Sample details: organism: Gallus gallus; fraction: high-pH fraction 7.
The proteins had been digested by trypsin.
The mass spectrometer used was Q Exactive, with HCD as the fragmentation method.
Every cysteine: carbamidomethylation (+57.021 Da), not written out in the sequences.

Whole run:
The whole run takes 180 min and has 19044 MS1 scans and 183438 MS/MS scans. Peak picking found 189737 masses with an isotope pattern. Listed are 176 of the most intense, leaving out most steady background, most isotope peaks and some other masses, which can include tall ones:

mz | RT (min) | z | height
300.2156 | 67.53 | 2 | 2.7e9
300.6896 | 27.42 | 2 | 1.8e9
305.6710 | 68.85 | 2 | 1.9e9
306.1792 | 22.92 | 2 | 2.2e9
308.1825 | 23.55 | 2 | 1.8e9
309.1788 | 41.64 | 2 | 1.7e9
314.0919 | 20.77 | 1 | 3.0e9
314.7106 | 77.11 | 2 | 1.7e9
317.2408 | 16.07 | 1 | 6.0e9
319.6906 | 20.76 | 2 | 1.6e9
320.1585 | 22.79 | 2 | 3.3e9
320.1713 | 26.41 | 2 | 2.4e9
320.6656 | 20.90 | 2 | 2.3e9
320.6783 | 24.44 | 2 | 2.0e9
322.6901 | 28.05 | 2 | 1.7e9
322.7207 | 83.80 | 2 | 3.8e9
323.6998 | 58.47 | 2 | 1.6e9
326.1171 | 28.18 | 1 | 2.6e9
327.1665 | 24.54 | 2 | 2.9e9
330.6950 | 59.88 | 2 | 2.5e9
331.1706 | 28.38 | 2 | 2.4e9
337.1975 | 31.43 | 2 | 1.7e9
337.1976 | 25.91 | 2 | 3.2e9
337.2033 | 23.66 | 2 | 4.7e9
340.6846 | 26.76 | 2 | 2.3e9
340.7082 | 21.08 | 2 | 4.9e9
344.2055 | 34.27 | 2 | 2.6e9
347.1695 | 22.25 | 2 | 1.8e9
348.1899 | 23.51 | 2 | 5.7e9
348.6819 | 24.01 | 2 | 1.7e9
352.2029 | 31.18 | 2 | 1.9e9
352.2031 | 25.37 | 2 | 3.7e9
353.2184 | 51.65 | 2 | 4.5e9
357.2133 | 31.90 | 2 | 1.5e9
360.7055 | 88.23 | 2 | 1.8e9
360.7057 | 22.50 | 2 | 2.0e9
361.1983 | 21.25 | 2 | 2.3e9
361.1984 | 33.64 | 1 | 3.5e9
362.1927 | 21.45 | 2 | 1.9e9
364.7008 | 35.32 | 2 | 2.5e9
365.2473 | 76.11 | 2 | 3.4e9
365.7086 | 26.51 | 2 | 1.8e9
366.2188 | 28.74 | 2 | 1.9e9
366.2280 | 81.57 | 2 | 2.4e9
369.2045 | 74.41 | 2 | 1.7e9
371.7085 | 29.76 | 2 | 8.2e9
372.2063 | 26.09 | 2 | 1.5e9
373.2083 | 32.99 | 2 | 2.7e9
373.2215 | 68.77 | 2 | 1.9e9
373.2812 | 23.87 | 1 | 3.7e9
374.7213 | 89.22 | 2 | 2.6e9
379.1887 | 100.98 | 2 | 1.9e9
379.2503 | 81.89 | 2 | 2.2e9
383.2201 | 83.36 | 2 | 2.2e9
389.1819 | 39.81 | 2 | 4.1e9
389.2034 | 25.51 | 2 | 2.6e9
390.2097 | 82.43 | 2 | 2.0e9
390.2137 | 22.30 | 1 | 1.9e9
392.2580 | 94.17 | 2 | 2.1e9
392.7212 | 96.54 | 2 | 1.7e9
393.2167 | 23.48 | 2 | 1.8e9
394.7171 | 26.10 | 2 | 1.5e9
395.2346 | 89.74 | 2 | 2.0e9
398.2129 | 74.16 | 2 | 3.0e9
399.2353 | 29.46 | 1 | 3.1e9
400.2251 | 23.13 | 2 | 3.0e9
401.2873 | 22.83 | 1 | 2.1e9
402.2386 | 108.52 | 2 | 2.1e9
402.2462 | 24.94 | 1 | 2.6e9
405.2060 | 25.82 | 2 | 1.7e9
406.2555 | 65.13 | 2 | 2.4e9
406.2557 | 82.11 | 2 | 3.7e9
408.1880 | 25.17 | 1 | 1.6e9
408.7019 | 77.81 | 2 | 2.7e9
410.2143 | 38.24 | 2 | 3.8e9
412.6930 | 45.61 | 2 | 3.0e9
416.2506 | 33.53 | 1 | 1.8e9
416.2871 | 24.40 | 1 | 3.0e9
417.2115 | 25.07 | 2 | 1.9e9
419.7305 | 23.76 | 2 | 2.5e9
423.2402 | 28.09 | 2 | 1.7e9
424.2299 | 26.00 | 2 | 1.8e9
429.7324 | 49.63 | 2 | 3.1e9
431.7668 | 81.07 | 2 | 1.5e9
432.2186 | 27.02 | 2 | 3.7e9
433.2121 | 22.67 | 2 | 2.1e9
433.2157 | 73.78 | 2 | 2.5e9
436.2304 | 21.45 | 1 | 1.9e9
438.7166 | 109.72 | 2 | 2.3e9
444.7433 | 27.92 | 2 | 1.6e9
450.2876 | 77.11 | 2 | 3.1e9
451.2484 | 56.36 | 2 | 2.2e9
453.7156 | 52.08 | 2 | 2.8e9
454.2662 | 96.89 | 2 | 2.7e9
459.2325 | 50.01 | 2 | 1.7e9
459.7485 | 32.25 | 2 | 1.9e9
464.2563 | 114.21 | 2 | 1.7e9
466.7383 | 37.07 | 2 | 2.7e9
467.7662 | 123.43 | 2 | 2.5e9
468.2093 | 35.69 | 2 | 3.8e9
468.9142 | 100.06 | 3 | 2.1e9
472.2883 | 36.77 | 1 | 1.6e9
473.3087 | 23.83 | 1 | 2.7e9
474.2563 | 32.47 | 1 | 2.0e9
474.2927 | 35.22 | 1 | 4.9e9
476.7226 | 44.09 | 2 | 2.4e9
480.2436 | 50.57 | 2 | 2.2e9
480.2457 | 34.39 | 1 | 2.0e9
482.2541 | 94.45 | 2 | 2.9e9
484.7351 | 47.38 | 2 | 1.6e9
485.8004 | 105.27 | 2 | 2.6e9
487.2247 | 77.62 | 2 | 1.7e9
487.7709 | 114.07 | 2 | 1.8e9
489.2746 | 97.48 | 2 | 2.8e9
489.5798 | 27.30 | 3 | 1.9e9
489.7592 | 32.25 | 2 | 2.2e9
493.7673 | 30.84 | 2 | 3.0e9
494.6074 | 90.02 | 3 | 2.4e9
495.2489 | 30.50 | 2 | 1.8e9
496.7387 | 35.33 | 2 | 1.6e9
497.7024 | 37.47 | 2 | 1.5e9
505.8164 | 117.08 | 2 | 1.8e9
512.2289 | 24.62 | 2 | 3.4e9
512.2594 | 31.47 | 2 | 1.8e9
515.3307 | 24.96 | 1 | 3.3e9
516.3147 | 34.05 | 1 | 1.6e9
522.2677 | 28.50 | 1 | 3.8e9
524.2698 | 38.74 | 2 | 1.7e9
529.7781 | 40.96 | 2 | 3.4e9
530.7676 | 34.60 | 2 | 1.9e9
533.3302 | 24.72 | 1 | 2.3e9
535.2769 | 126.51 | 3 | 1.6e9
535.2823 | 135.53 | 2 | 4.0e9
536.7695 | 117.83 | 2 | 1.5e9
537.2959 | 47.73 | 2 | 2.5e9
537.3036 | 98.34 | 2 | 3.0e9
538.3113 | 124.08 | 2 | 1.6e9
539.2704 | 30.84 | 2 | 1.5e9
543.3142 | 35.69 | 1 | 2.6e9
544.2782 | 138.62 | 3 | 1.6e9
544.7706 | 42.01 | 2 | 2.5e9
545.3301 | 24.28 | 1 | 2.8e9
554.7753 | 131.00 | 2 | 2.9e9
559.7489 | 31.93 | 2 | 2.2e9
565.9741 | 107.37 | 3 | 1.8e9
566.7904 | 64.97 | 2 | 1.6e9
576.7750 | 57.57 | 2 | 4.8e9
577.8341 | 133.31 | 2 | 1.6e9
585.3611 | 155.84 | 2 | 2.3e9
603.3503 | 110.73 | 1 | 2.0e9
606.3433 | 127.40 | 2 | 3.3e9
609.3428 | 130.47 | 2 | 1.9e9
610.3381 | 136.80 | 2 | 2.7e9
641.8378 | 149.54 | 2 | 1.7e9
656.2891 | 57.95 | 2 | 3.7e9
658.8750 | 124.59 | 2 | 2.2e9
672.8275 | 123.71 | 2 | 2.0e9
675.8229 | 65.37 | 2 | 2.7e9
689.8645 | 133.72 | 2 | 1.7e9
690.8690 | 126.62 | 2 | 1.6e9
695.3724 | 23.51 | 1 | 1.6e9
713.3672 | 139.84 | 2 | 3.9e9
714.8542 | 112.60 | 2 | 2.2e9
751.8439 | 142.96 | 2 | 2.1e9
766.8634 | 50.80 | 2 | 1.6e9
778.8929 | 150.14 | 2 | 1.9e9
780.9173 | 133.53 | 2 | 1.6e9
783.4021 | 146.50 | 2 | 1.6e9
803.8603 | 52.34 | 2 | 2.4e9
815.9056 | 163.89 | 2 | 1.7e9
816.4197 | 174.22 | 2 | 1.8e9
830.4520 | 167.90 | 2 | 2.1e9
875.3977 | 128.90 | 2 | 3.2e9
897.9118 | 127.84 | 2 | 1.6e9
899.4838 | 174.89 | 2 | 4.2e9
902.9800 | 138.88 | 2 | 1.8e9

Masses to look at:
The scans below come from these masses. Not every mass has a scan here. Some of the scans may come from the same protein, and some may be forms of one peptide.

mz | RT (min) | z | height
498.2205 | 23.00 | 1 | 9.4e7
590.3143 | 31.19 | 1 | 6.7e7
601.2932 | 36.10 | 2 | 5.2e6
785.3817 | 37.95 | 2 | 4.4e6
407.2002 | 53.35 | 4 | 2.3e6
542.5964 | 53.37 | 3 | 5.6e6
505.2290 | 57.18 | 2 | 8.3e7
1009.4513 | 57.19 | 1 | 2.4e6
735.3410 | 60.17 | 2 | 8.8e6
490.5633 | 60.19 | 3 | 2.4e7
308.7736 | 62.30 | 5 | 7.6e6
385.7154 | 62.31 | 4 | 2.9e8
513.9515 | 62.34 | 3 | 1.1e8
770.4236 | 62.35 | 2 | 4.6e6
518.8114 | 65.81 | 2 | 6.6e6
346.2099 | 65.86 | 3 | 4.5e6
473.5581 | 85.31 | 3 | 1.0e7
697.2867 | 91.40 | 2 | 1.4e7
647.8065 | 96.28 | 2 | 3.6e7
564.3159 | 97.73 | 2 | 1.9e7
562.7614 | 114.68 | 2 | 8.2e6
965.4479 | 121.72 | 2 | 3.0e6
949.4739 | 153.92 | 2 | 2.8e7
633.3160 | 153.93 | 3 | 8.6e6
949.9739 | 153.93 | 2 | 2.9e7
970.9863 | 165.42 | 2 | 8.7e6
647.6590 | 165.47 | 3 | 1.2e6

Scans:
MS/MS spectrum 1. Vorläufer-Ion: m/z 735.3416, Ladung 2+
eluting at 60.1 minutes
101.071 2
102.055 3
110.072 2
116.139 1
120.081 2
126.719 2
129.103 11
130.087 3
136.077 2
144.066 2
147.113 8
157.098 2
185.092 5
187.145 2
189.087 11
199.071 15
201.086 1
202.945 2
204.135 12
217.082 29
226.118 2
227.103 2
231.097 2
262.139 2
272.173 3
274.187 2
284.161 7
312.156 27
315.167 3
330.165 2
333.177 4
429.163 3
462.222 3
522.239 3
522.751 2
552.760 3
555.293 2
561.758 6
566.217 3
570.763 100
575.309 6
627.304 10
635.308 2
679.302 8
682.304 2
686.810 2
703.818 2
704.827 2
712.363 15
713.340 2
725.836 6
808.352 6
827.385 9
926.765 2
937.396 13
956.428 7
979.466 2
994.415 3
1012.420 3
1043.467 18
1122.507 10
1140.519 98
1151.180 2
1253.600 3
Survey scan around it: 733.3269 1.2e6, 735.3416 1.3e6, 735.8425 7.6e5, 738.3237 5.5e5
Fragment ions: 147.113 [y1], 204.135 [y2], 333.177 [y3], 462.222 [y4], 575.309 [y5], 712.363 [y6], 827.385 [y7], 956.428 [y8], 1043.467 [y9], 522.239 [y9^2+], 1140.519 [y10], 570.763 [y10^2+], 1253.600 [y11], 627.304 [y11^2+], 217.082 [b2], 330.165 [b3], 129.103 [y1-H2O], 130.087 [y1-NH3], 315.167 [y3-H2O], 1122.507 [y10-H2O], 561.758 [y10-H2O^2+], 199.071 [b2-H2O], 312.156 [b3-H2O], 189.087 [a2], 157.098 [int. PS-CO], 185.092 [int. PS], 429.163 [int. PSED], 679.302 [int. PSEDHL], 102.055 [immonium E], 110.072 [immonium H]
Best candidate: DTLPSEDHLEEGK (confidence 99%)
Source protein: Zinc finger MYM-type containing 4 (ZMYM4, A0A8V0YM13)

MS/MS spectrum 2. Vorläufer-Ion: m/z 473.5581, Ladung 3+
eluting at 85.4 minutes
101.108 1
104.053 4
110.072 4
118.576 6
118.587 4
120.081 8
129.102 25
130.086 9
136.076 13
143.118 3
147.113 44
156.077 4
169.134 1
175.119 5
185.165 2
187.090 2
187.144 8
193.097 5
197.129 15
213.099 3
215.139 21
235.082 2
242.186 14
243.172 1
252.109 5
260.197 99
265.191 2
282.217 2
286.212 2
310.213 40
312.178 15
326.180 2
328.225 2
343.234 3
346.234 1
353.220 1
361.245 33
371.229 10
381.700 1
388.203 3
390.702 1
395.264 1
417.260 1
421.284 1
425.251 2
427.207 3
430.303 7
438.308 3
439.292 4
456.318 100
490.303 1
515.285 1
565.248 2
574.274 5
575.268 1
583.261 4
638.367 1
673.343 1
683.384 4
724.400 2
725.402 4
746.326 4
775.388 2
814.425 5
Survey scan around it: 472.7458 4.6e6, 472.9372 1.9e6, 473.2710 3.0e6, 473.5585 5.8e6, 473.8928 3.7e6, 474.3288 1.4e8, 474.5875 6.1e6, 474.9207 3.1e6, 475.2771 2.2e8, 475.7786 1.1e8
Fragment ions: 175.119 [y1], 312.178 [y2], 427.207 [y3], 574.274 [y4], 673.343 [y5], 252.109 [b2], 583.261 [b5], 746.326 [b6], 235.082 [b2-NH3], 565.248 [b5-H2O], 110.072 [immonium H], 120.081 [immonium F], 136.076 [immonium Y]
Best candidate: NHPSFYVFN(deam)HR (confidence 90%)
Source protein: ER membrane protein complex subunit 5 (MMGT1, Q8N4V1, Homo sapiens)

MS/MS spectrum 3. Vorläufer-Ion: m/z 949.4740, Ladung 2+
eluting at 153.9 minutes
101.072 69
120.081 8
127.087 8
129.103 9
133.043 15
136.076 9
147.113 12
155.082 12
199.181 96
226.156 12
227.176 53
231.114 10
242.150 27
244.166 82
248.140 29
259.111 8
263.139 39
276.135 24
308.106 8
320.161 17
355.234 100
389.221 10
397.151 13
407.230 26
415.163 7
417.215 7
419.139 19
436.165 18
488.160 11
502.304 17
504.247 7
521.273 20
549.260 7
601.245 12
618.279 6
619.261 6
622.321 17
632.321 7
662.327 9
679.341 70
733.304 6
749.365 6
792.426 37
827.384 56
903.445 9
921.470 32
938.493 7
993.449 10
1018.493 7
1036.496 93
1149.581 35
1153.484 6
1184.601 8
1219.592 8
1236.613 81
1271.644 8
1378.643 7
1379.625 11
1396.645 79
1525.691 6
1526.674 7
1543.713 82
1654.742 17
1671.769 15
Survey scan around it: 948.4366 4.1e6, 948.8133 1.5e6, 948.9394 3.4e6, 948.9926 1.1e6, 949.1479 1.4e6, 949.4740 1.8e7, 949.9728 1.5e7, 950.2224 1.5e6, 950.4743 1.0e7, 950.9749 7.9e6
Fragment ions: 147.113 [y1], 244.166 [y2], 407.230 [y3], 521.273 [y4], 622.321 [y5], 679.341 [y6], 792.426 [y7], 921.470 [y8], 1036.496 [y9], 1149.581 [y10], 1236.613 [y11], 1396.645 [y12], 1543.713 [y13], 1671.769 [y14], 227.176 [b2], 355.234 [b3], 502.304 [b4], 662.327 [b5], 749.365 [b6], 129.103 [y1-H2O], 226.156 [y2-H2O], 389.221 [y3-H2O], 504.247 [y4-NH3], 1018.493 [y9-H2O], 1378.643 [y12-H2O], 1379.625 [y12-NH3], 1525.691 [y13-H2O], 1526.674 [y13-NH3], 1654.742 [y14-NH3], 827.384 [y14-H2O^2+], 199.181 [a2], 242.150 [int. IQ], 248.140 [int. QF-CO], 276.135 [int. QF], 308.106 [int. FC], 436.165 [int. QFC], 101.072 [immonium Q], 120.081 [immonium F], 133.043 [immonium C(cam)], 136.076 [immonium Y]
Best candidate: LIQFCSIDELGTNYPK (confidence 99%)
Source protein: SAP30 binding protein (SAP30BP, A0A8V1AFG1)

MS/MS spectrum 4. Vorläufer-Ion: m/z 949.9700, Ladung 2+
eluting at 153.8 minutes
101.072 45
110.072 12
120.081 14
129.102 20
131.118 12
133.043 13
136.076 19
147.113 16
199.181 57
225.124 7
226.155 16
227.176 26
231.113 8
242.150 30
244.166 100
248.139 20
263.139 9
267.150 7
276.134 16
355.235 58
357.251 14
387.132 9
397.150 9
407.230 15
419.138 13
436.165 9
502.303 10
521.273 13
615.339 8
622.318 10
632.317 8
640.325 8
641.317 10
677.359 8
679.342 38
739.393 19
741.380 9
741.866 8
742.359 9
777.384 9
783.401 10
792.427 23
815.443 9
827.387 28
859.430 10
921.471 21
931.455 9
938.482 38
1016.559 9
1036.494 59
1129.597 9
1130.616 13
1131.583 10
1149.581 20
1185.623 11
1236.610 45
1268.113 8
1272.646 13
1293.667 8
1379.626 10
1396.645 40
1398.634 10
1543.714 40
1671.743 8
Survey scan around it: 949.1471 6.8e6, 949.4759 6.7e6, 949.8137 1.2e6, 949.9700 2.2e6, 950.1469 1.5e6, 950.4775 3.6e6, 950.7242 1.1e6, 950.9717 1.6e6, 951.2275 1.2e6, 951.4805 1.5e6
Fragment ions: 147.113 [y1], 244.166 [y2], 407.230 [y3], 521.273 [y4], 622.318 [y5], 679.342 [y6], 792.427 [y7], 921.471 [y8], 1036.494 [y9], 1149.581 [y10], 1236.610 [y11], 1396.645 [y12], 1543.714 [y13], 227.176 [b2], 355.235 [b3], 502.303 [b4], 129.102 [y1-H2O], 226.155 [y2-H2O], 1379.626 [y12-NH3], 827.387 [y14-H2O^2+], 199.181 [a2], 242.150 [int. IQ], 248.139 [int. QF-CO], 276.134 [int. QF], 436.165 [int. QFC], 101.072 [immonium Q], 120.081 [immonium F], 133.043 [immonium C(cam)], 136.076 [immonium Y]
Best candidate: LIQFCSIDELGTNYPK isolated at M+1 (confidence 99%)
Source protein: SAP30 binding protein (SAP30BP, A0A8V1AFG1)

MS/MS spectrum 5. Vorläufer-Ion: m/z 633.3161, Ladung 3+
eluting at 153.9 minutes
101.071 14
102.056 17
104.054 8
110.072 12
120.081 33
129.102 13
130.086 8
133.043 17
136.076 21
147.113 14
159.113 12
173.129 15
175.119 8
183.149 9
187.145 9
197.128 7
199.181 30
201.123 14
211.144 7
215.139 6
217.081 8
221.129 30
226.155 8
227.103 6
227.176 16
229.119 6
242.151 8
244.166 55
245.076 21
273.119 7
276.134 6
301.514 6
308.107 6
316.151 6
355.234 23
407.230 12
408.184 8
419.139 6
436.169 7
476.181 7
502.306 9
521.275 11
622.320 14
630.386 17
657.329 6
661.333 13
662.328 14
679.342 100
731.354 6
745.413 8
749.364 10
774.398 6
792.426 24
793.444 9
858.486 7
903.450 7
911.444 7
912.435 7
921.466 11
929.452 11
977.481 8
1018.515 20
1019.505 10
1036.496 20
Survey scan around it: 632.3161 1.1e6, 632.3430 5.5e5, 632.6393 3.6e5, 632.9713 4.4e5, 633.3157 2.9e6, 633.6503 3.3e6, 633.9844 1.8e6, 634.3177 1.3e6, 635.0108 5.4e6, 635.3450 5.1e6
Same neutral mass as scan 3, in a different charge state and at about the same time. The peaks in common include that scan's y2, y3, y4, y5, y6, y7, y8 and y9.
Fragment ions: 147.113 [y1], 244.166 [y2], 407.230 [y3], 521.275 [y4], 622.320 [y5], 679.342 [y6], 792.426 [y7], 921.466 [y8], 1036.496 [y9], 227.176 [b2], 355.234 [b3], 502.306 [b4], 662.328 [b5], 749.364 [b6], 977.481 [b8], 129.102 [y1-H2O], 130.086 [y1-NH3], 226.155 [y2-H2O], 661.333 [y6-H2O], 731.354 [b6-H2O], 199.181 [a2], 173.129 [int. SI-CO], 201.123 [int. SI], 217.081 [int. DE-CO], 229.119 [int. ID], 242.151 [int. IQ], 245.076 [int. DE], 273.119 [int. GTN], 276.134 [int. QF], 308.107 [int. FC], 316.151 [int. SID], 476.181 [int. CSID], 101.071 [immonium Q], 102.056 [immonium E], 120.081 [immonium F], 133.043 [immonium C(cam)], 136.076 [immonium Y]
Best candidate: LIQFCSIDELGTNYPK (confidence 99%)
Source protein: SAP30 binding protein (SAP30BP, A0A8V1AFG1)

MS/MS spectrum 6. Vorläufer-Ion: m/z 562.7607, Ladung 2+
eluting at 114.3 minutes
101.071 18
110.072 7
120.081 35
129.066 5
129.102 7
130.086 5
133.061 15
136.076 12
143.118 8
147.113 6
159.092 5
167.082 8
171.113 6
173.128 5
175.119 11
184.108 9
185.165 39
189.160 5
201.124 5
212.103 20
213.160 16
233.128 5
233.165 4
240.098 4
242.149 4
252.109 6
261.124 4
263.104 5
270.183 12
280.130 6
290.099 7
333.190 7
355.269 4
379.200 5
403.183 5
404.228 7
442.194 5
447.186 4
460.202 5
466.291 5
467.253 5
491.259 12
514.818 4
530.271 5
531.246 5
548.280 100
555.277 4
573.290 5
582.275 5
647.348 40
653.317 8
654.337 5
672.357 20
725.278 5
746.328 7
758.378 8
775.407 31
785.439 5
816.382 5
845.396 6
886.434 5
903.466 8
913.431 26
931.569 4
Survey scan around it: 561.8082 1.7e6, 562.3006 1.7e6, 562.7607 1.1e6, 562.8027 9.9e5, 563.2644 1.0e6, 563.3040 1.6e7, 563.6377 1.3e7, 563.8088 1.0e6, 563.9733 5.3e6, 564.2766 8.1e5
Against scan 2, this peptide measures about 294.15 Da lighter. Shared peaks include that scan's b2 and b6. Moved by the same mass: scan 2's y3 to 133.061 (y1 here), y4 to 280.130 (y2 here), y5 to 379.200 (y3 here).
Fragment ions: 133.061 [y1], 280.130 [y2], 379.200 [y3], 252.109 [b2], 746.328 [b6], 845.396 [b7], 263.104 [y2-NH3], 110.072 [immonium H], 120.081 [immonium F], 136.076 [immonium Y]
Best candidate: NHPSFYVFN (confidence 50%)
Source protein: ER membrane protein complex subunit 5 (MMGT1, Q8N4V1, Homo sapiens), if the peptide is right

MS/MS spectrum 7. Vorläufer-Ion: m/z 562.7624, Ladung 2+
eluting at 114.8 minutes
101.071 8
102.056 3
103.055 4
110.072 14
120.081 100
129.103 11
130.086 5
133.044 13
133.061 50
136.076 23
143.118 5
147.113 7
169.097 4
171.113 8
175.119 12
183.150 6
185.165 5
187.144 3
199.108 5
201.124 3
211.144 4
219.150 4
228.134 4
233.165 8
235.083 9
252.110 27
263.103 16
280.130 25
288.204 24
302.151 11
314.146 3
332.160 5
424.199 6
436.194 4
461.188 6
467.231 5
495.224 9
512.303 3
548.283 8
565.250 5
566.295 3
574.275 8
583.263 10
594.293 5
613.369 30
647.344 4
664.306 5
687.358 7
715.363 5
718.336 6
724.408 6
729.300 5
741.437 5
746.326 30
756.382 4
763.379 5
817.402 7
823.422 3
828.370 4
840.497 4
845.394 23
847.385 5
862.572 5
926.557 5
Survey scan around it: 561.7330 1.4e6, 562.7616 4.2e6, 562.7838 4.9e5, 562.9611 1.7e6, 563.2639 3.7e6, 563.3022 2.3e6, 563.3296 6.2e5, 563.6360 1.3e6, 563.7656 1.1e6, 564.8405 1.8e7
Against scan 2, the neutral mass is about 294.14 Da lighter. The peaks in common include that scan's b2, b5 and b6. Moved by the same mass: that scan's y3 to 133.061 (y1 here), y4 to 280.130 (y2 here).
Fragment ions: 133.061 [y1], 280.130 [y2], 252.110 [b2], 436.194 [b4], 583.263 [b5], 746.326 [b6], 845.394 [b7], 263.103 [y2-NH3], 235.083 [b2-NH3], 565.250 [b5-H2O], 729.300 [b6-NH3], 828.370 [b7-NH3], 718.336 [a6], 817.402 [a7], 332.160 [int. PSF], 495.224 [int. PSFY], 594.293 [int. PSFYV], 110.072 [immonium H], 120.081 [immonium F], 136.076 [immonium Y]
Best candidate: NHPSFYVFN (confidence 99%)
Source protein: ER membrane protein complex subunit 5 (MMGT1, Q8N4V1, Homo sapiens)

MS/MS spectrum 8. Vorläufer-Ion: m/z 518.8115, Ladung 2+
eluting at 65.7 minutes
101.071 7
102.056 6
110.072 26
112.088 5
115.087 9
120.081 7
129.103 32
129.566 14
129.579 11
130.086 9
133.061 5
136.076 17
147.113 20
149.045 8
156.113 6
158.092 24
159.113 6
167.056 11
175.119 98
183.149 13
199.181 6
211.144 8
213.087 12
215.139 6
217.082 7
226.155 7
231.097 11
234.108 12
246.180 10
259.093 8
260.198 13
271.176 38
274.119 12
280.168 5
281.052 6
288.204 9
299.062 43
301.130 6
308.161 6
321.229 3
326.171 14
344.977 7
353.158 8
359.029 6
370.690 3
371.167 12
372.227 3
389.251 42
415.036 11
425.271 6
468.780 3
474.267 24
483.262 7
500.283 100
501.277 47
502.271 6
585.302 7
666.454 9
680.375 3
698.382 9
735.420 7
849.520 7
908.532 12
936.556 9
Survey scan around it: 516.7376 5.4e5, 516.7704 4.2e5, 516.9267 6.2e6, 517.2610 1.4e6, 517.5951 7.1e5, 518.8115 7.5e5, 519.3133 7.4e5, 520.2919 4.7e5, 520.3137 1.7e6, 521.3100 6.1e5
Fragment ions: 133.061 [y1], 234.108 [y2], 371.167 [y3], 585.302 [y5], 698.382 [y6], 226.155 [b2], 666.454 [b6], 217.082 [y2-NH3], 353.158 [y3-H2O], 680.375 [y6-H2O], 321.229 [b3-H2O], 110.072 [immonium H]
Best candidate: KPIITIHTN (confidence 90%)
Source protein: Zinc finger MYM-type containing 4 (ZMYM4, A0A8V0YM13)

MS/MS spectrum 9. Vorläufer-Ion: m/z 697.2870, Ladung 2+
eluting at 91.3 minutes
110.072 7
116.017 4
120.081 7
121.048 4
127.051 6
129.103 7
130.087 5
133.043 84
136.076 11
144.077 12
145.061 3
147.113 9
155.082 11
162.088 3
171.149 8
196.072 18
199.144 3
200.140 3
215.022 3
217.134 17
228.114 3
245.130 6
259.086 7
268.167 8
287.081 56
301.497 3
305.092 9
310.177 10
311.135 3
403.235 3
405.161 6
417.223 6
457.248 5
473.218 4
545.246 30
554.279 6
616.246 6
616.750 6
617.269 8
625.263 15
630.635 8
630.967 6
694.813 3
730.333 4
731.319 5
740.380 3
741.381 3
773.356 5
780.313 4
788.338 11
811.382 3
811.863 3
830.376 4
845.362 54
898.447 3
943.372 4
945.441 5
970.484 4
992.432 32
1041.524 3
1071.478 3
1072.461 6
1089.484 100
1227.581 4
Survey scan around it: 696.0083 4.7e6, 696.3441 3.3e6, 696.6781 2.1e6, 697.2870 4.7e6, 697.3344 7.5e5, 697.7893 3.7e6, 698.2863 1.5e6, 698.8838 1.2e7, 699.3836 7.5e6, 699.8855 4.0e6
Fragment ions: 147.113 [y1], 310.177 [y2], 457.248 [y3], 731.319 [y5], 788.338 [y6], 845.362 [y7], 992.432 [y8], 1089.484 [y9], 545.246 [y9^2+], 625.263 [y10^2+], 145.061 [b2], 305.092 [b3], 129.103 [y1-H2O], 130.087 [y1-NH3], 1072.461 [y9-NH3], 616.750 [y10-NH3^2+], 127.051 [b2-H2O], 287.081 [b3-H2O], 217.134 [int. PF-CO], 245.130 [int. PF], 405.161 [int. CPF], 473.218 [int. PFGGN], 120.081 [immonium F], 133.043 [immonium C(cam)], 136.076 [immonium Y]
Best candidate: GSCPFGGNCFYK (confidence 99%)
Source protein: RING-type E3 ubiquitin transferase (MKRN1, Q9PTI4)
Probably mixed in: VVPGLYACGEAASASVHGANR [z=3] - 199.144 [b2], 417.223 [y4], 554.279 [y5], 740.380 [y7], 898.447 [y9]

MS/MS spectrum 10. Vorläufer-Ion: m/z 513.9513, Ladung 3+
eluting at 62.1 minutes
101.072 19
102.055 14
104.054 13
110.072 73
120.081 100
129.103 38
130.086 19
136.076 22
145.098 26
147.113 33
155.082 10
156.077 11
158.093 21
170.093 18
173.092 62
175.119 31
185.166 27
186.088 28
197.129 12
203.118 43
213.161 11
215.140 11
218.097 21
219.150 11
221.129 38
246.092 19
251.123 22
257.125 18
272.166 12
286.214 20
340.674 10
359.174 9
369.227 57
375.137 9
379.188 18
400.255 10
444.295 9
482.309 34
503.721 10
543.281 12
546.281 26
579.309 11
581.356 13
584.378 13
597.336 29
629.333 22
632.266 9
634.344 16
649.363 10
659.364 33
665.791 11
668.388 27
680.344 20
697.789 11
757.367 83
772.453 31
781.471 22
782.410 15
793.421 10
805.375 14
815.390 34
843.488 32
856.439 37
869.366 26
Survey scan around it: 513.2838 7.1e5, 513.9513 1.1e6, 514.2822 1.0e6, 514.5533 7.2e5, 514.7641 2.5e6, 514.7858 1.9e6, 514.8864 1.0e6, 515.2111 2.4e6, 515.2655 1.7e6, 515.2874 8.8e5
Fragment ions: 175.119 [y1], 634.344 [y5], 680.344 [b6], 793.421 [b7], 158.093 [y1-NH3], 843.488 [y7-NH3], 221.129 [a2], 120.081 [immonium F]
Best candidate: TFFNLGLLCIVSR (confidence 90%)
Source protein: Retrovirus-related Pol polyprotein from transposon RE2 (RE2_664, A0A438KDK3, Vitis vinifera)
Probably mixed in: TAVCDIPPR [z=2] - 173.092 [b2], 369.227 [y3], 482.309 [y4], 597.336 [y5], 757.367 [y6], 856.439 [y7]

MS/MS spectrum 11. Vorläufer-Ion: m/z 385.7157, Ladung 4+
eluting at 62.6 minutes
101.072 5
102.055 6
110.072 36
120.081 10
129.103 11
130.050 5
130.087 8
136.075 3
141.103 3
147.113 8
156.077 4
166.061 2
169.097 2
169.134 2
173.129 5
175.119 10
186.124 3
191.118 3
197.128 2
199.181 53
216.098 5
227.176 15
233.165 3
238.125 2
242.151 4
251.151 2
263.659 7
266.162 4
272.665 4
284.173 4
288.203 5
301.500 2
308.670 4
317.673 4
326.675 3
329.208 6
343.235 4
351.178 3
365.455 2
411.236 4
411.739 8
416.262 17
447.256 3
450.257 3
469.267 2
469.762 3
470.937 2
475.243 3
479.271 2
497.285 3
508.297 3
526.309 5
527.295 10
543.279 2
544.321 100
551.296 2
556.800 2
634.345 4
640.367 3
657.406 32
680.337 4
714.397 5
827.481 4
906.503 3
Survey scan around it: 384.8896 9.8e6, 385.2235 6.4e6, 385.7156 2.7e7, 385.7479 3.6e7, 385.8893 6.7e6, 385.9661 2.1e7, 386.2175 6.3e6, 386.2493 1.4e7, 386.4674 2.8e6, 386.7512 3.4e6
Fragment ions: 175.119 [y1], 634.345 [y5], 317.673 [y5^2+], 680.337 [b6], 906.503 [b8], 308.670 [y5-H2O^2+], 450.257 [y8-H2O^2+], 120.081 [immonium F]
Best candidate: TFFNLGLLCIVSR (confidence 40%) or TIGGRSEVFLKM(ox)GK isolated at M+1 (confidence 15%)
Source protein: Retrovirus-related Pol polyprotein from transposon RE2 (RE2_664, A0A438KDK3, Vitis vinifera), if the peptide is right

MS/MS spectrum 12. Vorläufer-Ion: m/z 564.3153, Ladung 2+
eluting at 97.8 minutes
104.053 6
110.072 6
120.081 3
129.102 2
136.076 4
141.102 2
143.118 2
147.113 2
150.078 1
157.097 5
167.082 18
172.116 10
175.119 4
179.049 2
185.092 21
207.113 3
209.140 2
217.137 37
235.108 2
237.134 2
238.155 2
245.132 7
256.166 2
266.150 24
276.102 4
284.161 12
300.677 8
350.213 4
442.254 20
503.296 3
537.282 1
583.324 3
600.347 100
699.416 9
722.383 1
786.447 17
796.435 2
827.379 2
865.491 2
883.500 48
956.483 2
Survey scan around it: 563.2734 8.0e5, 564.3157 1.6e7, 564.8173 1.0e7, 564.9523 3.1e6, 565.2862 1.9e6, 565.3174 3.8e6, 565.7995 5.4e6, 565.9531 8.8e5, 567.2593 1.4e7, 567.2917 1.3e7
Fragment ions: 175.119 [y1], 503.296 [y5], 600.347 [y6], 300.677 [y6^2+], 699.416 [y7], 350.213 [y7^2+], 786.447 [y8], 883.500 [y9], 442.254 [y9^2+], 245.132 [b2], 583.324 [y6-NH3], 865.491 [y9-H2O], 217.137 [a2], 157.097 [int. PS-CO], 167.082 [int. PS-H2O], 185.092 [int. PS], 266.150 [int. PSV-H2O], 284.161 [int. PSV], 104.053 [immonium M]
Best candidate: MLPSVPGTAVR (confidence 95%)
Source protein: Zinc finger MYM-type containing 4 (ZMYM4, A0A8V0YM13)

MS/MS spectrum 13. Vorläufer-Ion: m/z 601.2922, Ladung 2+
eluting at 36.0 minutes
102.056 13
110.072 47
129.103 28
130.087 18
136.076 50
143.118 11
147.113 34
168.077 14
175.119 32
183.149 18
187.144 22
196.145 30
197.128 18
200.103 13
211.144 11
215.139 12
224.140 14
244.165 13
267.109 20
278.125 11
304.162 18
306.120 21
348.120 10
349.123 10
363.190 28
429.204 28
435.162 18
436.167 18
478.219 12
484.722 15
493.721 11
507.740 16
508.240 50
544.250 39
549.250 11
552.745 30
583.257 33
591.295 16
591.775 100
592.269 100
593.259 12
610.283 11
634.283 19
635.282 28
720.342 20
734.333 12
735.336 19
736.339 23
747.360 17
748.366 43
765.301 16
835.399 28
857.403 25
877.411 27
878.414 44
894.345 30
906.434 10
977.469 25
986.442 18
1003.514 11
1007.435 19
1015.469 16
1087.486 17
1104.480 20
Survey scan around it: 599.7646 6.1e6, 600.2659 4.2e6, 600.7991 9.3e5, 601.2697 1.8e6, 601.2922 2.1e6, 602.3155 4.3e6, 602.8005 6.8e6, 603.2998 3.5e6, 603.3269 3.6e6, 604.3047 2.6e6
Fragment ions: 147.113 [y1], 363.190 [y3], 478.219 [y4], 591.295 [y5], 720.342 [y6], 857.403 [y7], 429.204 [y7^2+], 986.442 [y8], 493.721 [y8^2+], 1087.486 [y9], 544.250 [y9^2+], 215.139 [b2], 610.283 [b5], 129.103 [y1-H2O], 130.087 [y1-NH3], 484.722 [y8-H2O^2+], 197.128 [b2-H2O], 187.144 [a2], 592.269 [precursor-NH3^2+], 102.056 [immonium E], 110.072 [immonium H]
Best candidate: ITEHELDSEK isolated at M+1 (confidence 99%)
Source protein: Zinc finger MYM-type containing 4 (ZMYM4, A0A8V0YM13)

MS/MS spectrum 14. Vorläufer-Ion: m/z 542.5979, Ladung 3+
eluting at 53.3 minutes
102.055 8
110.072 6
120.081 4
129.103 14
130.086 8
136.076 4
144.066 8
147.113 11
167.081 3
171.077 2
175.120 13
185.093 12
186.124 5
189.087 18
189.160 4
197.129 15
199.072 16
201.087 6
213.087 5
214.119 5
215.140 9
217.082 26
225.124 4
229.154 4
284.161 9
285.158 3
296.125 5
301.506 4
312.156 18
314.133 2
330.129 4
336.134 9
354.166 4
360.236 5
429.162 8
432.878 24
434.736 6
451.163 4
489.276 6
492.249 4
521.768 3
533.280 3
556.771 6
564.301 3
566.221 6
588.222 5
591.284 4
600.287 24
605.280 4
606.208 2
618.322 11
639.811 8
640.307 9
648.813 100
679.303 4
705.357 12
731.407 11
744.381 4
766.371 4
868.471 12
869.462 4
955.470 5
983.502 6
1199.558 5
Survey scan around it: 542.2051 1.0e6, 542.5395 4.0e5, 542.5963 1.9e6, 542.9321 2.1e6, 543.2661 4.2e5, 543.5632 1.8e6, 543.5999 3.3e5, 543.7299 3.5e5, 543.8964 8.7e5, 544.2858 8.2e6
Compared with scan 1, the neutral mass is about 156.10 Da heavier. Shared peaks include that scan's b2. Shifted by that mass: that scan's y2 to 360.236 (y3 here), y3 to 489.276 (y4 here), y4 to 618.322 (y5 here), y5 to 731.407 (y6 here), y6 to 868.471 (y7 here).
Fragment ions: 175.120 [y1], 360.236 [y3], 489.276 [y4], 618.322 [y5], 731.407 [y6], 868.471 [y7], 434.736 [y7^2+], 492.249 [y8^2+], 556.771 [y9^2+], 1199.558 [y10], 600.287 [y10^2+], 648.813 [y11^2+], 432.878 [y11^3+], 705.357 [y12^2+], 217.082 [b2], 591.284 [y10-H2O^2+], 639.811 [y11-H2O^2+], 640.307 [y11-NH3^2+], 199.072 [b2-H2O], 312.156 [b3-H2O], 189.087 [a2], 167.081 [int. PS-H2O], 185.093 [int. PS], 186.124 [int. GK], 197.129 [int. TL-H2O], 215.140 [int. TL], 296.125 [int. PSE-H2O], 314.133 [int. PSE], 429.162 [int. PSED], 566.221 [int. PSEDH], 679.303 [int. PSEDHL], 102.055 [immonium E], 110.072 [immonium H]
Best candidate: DTLPSEDHLEEGKR (confidence 99%)
Source protein: Zinc finger MYM-type containing 4 (ZMYM4, A0A8V0YM13)

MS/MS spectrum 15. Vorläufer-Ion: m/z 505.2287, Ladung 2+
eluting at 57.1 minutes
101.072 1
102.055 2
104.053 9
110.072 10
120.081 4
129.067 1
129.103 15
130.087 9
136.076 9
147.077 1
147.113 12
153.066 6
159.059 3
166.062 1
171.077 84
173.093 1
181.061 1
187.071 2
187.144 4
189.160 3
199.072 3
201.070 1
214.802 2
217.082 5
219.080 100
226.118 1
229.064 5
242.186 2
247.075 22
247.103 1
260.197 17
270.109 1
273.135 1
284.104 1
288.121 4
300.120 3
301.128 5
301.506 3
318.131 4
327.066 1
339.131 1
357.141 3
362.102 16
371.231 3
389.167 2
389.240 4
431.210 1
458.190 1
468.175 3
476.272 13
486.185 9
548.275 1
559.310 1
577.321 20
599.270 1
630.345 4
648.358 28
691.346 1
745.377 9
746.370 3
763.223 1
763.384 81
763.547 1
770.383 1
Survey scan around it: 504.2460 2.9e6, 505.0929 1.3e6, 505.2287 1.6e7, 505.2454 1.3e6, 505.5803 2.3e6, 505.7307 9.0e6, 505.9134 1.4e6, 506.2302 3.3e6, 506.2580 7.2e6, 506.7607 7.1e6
Fragment ions: 147.113 [y1], 260.197 [y2], 389.240 [y3], 476.272 [y4], 577.321 [y5], 648.358 [y6], 763.384 [y7], 247.075 [b2], 362.102 [b3], 129.103 [y1-H2O], 130.087 [y1-NH3], 242.186 [y2-H2O], 371.231 [y3-H2O], 559.310 [y5-H2O], 630.345 [y6-H2O], 745.377 [y7-H2O], 229.064 [b2-H2O], 219.080 [a2], 173.093 [int. AT], 187.071 [int. DA], 199.072 [int. SE-H2O], 217.082 [int. SE], 270.109 [int. DAT-H2O], 288.121 [int. DAT], 300.120 [int. TSE-H2O], 318.131 [int. TSE], 389.167 [int. ATSE], 102.055 [immonium E], 104.053 [immonium M]
Best candidate: DMDATSELK (confidence 99%)
Source protein: ER membrane protein complex subunit 5 (MMGT1, Q8N4V1, Homo sapiens)

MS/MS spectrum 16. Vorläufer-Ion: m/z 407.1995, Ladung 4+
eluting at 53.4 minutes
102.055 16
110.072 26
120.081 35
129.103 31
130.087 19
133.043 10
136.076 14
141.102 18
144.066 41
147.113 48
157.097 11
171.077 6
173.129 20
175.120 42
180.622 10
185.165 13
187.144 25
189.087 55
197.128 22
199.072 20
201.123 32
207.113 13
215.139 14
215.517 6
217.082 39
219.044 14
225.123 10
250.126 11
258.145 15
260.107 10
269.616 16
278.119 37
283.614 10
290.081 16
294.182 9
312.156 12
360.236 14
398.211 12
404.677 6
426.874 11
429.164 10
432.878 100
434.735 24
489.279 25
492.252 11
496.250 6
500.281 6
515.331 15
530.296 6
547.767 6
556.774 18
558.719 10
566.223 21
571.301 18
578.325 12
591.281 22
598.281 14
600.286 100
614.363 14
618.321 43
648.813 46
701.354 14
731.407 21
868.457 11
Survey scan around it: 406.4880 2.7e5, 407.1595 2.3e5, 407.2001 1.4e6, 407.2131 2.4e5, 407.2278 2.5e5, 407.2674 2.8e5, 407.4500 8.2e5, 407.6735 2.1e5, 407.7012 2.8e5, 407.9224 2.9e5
The same neutral mass as scan 14, at another charge and at about the same time. Shared peaks include that scan's y6, y7, y7^2+, y8^2+, y9^2+, y10^2+, y11^2+ and y11^3+.
Fragment ions: 175.120 [y1], 360.236 [y3], 180.622 [y3^2+], 489.279 [y4], 618.321 [y5], 731.407 [y6], 868.457 [y7], 434.735 [y7^2+], 492.252 [y8^2+], 556.774 [y9^2+], 600.286 [y10^2+], 648.813 [y11^2+], 432.878 [y11^3+], 217.082 [b2], 547.767 [y9-H2O^2+], 591.281 [y10-H2O^2+], 199.072 [b2-H2O], 312.156 [b3-H2O], 189.087 [a2], 187.144 [int. TL-CO], 197.128 [int. TL-H2O], 215.139 [int. TL], 429.164 [int. PSED], 566.223 [int. PSEDH], 102.055 [immonium E], 110.072 [immonium H]
Best candidate: DTLPSEDHLEEGKR (confidence 99%)
Source protein: Zinc finger MYM-type containing 4 (ZMYM4, A0A8V0YM13)

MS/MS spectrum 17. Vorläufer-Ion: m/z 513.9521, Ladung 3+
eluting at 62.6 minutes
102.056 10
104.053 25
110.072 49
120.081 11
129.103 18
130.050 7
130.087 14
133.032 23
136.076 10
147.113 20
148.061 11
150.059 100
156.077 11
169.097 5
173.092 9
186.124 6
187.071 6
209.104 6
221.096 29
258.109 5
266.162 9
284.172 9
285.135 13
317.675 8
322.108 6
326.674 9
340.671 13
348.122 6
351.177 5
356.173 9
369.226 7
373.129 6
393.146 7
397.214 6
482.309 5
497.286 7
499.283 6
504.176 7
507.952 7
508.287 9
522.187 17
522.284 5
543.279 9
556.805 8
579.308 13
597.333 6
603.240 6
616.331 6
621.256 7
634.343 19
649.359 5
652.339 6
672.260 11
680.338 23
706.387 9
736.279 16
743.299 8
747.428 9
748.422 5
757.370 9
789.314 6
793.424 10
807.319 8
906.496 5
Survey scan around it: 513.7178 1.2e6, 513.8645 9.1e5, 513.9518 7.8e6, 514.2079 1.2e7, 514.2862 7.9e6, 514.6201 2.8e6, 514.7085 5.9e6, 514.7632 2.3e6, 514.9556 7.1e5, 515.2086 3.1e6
Fragment ions: 634.343 [y5], 317.675 [y5^2+], 747.428 [y6], 680.338 [b6], 793.424 [b7], 906.496 [b8], 616.331 [y5-H2O], 507.952 [precursor-H2O^3+], 508.287 [precursor-NH3^3+], 120.081 [immonium F]
Best candidate: TFFNLGLLCIVSR (confidence 40%) or KGGVLGMGAFGRVYK (confidence 20%)
Source protein: Retrovirus-related Pol polyprotein from transposon RE2 (RE2_664, A0A438KDK3, Vitis vinifera), if the peptide is right

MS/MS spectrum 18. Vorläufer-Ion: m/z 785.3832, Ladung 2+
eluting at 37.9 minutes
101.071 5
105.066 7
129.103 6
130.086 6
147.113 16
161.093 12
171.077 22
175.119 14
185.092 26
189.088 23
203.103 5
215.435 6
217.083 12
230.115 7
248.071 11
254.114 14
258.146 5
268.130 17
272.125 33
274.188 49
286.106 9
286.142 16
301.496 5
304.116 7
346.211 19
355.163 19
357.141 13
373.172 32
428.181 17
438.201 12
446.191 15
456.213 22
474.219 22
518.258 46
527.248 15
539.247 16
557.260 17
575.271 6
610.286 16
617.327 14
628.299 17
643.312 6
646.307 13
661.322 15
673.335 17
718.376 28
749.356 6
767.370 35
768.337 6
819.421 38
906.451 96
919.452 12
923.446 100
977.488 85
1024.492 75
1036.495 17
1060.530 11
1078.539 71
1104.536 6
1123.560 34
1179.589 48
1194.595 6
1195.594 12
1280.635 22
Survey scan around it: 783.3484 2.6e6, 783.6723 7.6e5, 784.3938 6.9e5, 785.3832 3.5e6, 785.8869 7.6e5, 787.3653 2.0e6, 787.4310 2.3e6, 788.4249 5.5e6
Fragment ions: 147.113 [y1], 346.211 [y3], 518.258 [y5], 617.327 [y6], 718.376 [y7], 819.421 [y8], 906.451 [y9], 977.488 [y10], 1078.539 [y11], 1179.589 [y12], 1280.635 [y13], 189.088 [b2], 129.103 [y1-H2O], 130.086 [y1-NH3], 258.146 [y2-NH3], 1060.530 [y11-H2O], 171.077 [b2-H2O], 272.125 [b3-H2O], 373.172 [b4-H2O], 474.219 [b5-H2O], 575.271 [b6-H2O], 646.307 [b7-H2O], 161.093 [a2], 185.092 [int. TT-H2O], 203.103 [int. TT], 101.071 [immonium Q]
Best candidate: STTTTTASTTVGDAQK (confidence 99%)
Source protein: SAP30 binding protein (SAP30BP, A0A8V1AFG1)

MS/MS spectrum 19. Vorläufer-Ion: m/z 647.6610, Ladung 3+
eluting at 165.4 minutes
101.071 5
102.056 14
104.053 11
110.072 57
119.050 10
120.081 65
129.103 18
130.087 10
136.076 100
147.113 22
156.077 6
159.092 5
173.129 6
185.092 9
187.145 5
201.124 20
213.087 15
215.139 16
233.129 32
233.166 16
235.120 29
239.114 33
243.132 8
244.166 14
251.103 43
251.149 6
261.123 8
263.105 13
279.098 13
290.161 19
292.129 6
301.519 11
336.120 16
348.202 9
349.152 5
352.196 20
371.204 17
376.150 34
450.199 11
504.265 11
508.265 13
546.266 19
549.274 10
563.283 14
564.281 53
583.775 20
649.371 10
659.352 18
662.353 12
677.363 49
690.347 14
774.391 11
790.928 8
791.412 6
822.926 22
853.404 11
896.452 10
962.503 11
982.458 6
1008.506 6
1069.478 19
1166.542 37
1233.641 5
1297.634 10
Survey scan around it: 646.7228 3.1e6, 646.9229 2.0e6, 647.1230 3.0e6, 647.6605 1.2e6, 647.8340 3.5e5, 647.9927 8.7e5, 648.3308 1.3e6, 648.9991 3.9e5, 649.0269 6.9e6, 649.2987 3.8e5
Fragment ions: 147.113 [y1], 504.265 [y4], 690.347 [y5], 853.404 [y6], 982.458 [y7], 1069.478 [y8], 1166.542 [y9], 583.775 [y9^2+], 215.139 [b2], 563.283 [b5], 662.353 [b6], 129.103 [y1-H2O], 130.087 [y1-NH3], 546.266 [b5-NH3], 187.145 [a2], 349.152 [int. SNF], 450.199 [int. TSNF], 102.056 [immonium E], 120.081 [immonium F], 136.076 [immonium Y], 159.092 [immonium W]
Best candidate: ITSNFVIPSEYWVEEK (confidence 99%)
Source protein: RING-type E3 ubiquitin transferase (MKRN1, Q9PTI4) (or a close relative)

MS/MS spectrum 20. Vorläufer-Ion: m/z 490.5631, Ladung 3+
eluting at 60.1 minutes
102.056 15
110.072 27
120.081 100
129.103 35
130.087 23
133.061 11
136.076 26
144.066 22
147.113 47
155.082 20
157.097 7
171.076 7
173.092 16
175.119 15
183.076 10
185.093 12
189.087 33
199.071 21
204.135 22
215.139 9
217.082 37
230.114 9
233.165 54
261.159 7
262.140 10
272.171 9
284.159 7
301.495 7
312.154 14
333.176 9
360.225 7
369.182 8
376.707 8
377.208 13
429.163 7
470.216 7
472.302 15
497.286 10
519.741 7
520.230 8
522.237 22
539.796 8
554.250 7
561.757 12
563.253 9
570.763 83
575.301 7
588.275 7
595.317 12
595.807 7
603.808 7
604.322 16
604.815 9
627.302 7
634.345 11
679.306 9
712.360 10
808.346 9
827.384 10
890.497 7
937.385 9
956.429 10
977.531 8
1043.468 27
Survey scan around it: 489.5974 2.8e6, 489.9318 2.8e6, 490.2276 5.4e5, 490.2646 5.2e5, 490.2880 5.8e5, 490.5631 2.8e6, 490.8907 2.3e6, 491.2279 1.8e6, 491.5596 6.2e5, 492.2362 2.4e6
Same neutral mass as scan 1, at another charge and at about the same time. The peaks in common include that scan's y5, y6, y7, y8, y9, y9^2+, y10^2+ and y11^2+.
Fragment ions: 147.113 [y1], 204.135 [y2], 333.176 [y3], 575.301 [y5], 712.360 [y6], 827.384 [y7], 956.429 [y8], 1043.468 [y9], 522.237 [y9^2+], 570.763 [y10^2+], 627.302 [y11^2+], 217.082 [b2], 129.103 [y1-H2O], 130.087 [y1-NH3], 561.757 [y10-H2O^2+], 199.071 [b2-H2O], 312.154 [b3-H2O], 189.087 [a2], 429.163 [int. PSED], 679.306 [int. PSEDHL], 102.056 [immonium E], 110.072 [immonium H]
Best candidate: DTLPSEDHLEEGK (confidence 99%)
Source protein: Zinc finger MYM-type containing 4 (ZMYM4, A0A8V0YM13)

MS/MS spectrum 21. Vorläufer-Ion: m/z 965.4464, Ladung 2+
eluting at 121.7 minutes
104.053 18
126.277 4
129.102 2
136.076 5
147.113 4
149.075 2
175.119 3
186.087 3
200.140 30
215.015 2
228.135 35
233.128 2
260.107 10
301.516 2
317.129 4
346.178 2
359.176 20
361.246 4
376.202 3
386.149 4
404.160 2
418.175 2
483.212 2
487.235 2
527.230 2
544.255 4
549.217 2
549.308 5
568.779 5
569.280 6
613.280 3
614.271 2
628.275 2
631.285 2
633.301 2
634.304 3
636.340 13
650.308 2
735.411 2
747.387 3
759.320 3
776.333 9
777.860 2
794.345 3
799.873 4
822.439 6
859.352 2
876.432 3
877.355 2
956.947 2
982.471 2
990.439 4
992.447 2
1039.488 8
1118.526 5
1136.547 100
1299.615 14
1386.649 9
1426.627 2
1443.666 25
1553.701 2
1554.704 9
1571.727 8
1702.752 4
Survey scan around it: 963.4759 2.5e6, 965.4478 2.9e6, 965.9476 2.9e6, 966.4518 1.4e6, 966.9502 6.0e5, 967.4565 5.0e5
Fragment ions: 147.113 [y1], 361.246 [y3], 549.308 [y5], 636.340 [y6], 735.411 [y7], 822.439 [y8], 982.471 [y9], 1039.488 [y10], 1136.547 [y11], 568.779 [y11^2+], 1299.615 [y12], 650.308 [y12^2+], 1386.649 [y13], 1443.666 [y14], 1571.727 [y15], 1702.752 [y16], 228.135 [b2], 359.176 [b3], 487.235 [b4], 544.255 [b5], 631.285 [b6], 794.345 [b7], 129.102 [y1-H2O], 1118.526 [y11-H2O], 1426.627 [y14-NH3], 1553.701 [y15-H2O], 1554.704 [y15-NH3], 777.860 [y15-NH3^2+], 527.230 [b5-NH3], 613.280 [b6-H2O], 776.333 [b7-H2O], 200.140 [a2], 956.947 [precursor-NH3^2+], 186.087 [int. QG], 260.107 [int. MQ], 317.129 [int. MQG], 346.178 [int. MTL], 404.160 [int. MQGS], 104.053 [immonium M], 136.076 [immonium Y], 569.280 [y11^2+ iso1]
Best candidate: NLMQGSYPGCSVSGMTLK (confidence 99%)
Source protein: Zinc finger MYM-type containing 4 (ZMYM4, A0A8V0YM13)

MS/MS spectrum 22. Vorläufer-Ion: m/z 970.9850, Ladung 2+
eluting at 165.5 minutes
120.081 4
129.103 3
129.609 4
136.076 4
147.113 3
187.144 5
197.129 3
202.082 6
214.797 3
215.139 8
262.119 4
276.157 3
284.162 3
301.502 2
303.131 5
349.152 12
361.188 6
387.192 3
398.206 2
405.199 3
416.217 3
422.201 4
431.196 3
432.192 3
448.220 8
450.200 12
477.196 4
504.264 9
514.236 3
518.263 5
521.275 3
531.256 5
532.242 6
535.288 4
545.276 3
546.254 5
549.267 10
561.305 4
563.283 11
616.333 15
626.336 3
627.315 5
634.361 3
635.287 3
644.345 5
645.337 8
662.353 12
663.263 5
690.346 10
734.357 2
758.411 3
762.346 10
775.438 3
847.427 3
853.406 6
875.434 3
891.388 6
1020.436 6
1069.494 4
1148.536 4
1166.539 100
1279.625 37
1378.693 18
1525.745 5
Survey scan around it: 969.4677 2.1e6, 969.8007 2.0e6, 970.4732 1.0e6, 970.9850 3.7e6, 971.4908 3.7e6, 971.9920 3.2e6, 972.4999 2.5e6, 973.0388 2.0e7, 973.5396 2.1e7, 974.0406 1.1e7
Same neutral mass as scan 19, in a different charge state and at about the same time. Shared peaks include that scan's b5, b6, y1, y4, y5, y6, y8 and y9.
Fragment ions: 147.113 [y1], 276.157 [y2], 405.199 [y3], 504.264 [y4], 690.346 [y5], 853.406 [y6], 1069.494 [y8], 1166.539 [y9], 1279.625 [y10], 1378.693 [y11], 1525.745 [y12], 215.139 [b2], 416.217 [b4], 563.283 [b5], 662.353 [b6], 775.438 [b7], 129.103 [y1-H2O], 387.192 [y3-H2O], 1148.536 [y9-H2O], 197.129 [b2-H2O], 284.162 [b3-H2O], 398.206 [b4-H2O], 545.276 [b5-H2O], 546.254 [b5-NH3], 644.345 [b6-H2O], 758.411 [b7-NH3], 187.144 [a2], 535.288 [a5], 634.361 [a6], 202.082 [int. SN], 262.119 [int. NF], 303.131 [int. TSN], 349.152 [int. SNF], 361.188 [int. NFV], 448.220 [int. SNFV], 450.200 [int. TSNF], 477.196 [int. PSEY], 762.346 [int. PSEYWV], 120.081 [immonium F], 136.076 [immonium Y]
Best candidate: ITSNFVIPSEYWVEEK (confidence 99%)
Source protein: RING-type E3 ubiquitin transferase (MKRN1, Q9PTI4) (or a close relative)

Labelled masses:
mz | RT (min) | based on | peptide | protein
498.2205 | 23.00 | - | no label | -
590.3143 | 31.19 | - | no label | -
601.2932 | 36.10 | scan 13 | ITEHELDSEK isolated at M+1 | ZMYM4
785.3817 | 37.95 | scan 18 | STTTTTASTTVGDAQK | SAP30BP
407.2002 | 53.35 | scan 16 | DTLPSEDHLEEGKR | ZMYM4
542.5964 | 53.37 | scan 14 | DTLPSEDHLEEGKR | ZMYM4
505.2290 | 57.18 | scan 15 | DMDATSELK | MMGT1
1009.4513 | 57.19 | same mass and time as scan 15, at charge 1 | DMDATSELK | MMGT1
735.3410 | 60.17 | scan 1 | DTLPSEDHLEEGK | ZMYM4
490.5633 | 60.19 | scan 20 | DTLPSEDHLEEGK | ZMYM4
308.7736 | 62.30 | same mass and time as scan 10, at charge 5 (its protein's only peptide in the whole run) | TFFNLGLLCIVSR | Retrovirus-related Pol polyprotein from transposon RE2 (A0A438KDK3) (rests on one peptide)
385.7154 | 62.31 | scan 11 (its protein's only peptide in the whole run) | TFFNLGLLCIVSR (only a guess) | Retrovirus-related Pol polyprotein from transposon RE2 (A0A438KDK3), if the peptide is right (rests on one peptide)
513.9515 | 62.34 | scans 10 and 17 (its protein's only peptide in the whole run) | TFFNLGLLCIVSR | Retrovirus-related Pol polyprotein from transposon RE2 (A0A438KDK3) (rests on one peptide)
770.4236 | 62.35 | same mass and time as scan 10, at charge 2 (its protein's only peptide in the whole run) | TFFNLGLLCIVSR | Retrovirus-related Pol polyprotein from transposon RE2 (A0A438KDK3) (rests on one peptide)
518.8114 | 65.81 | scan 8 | KPIITIHTN | ZMYM4
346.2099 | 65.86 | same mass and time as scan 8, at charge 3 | KPIITIHTN | ZMYM4
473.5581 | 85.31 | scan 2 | NHPSFYVFN(deam)HR | MMGT1
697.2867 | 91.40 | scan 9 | GSCPFGGNCFYK | MKRN1
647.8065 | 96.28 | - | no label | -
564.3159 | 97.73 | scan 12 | MLPSVPGTAVR | ZMYM4
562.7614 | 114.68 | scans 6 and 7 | NHPSFYVFN | MMGT1
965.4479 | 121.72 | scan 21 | NLMQGSYPGCSVSGMTLK | ZMYM4
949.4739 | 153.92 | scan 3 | LIQFCSIDELGTNYPK | SAP30BP
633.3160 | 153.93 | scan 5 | LIQFCSIDELGTNYPK | SAP30BP
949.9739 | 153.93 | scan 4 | LIQFCSIDELGTNYPK isolated at M+1 | SAP30BP
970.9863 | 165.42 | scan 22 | ITSNFVIPSEYWVEEK | MKRN1 (or a close relative)
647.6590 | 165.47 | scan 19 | ITSNFVIPSEYWVEEK | MKRN1 (or a close relative)

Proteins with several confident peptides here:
- Scans 1, 8, 12, 13, 14, 16, 20 and 21: 6 peptides of Zinc finger MYM-type containing 4 (ZMYM4, A0A8V0YM13). These scans cover residues 134-157, 303-313, 404-412 and 1163-1180 of its 1490 residues.
- Scans 2, 7 and 15: 3 peptides of ER membrane protein complex subunit 5 (MMGT1, Q8N4V1, Homo sapiens). These scans cover residues 69-77 and 86-96 of its 131 residues. Scan 6 may belong here too.
- Scans 3, 4, 5 and 18: 2 peptides of SAP30 binding protein (SAP30BP, A0A8V1AFG1). These scans cover residues 225-240 and 294-309 of its 365 residues.
- Scans 9, 19 and 22: 2 peptides of RING-type E3 ubiquitin transferase (MKRN1, Q9PTI4). These scans cover residues 326-341 and 368-379 of its 464 residues. 1 of the peptides could also come from a close relative.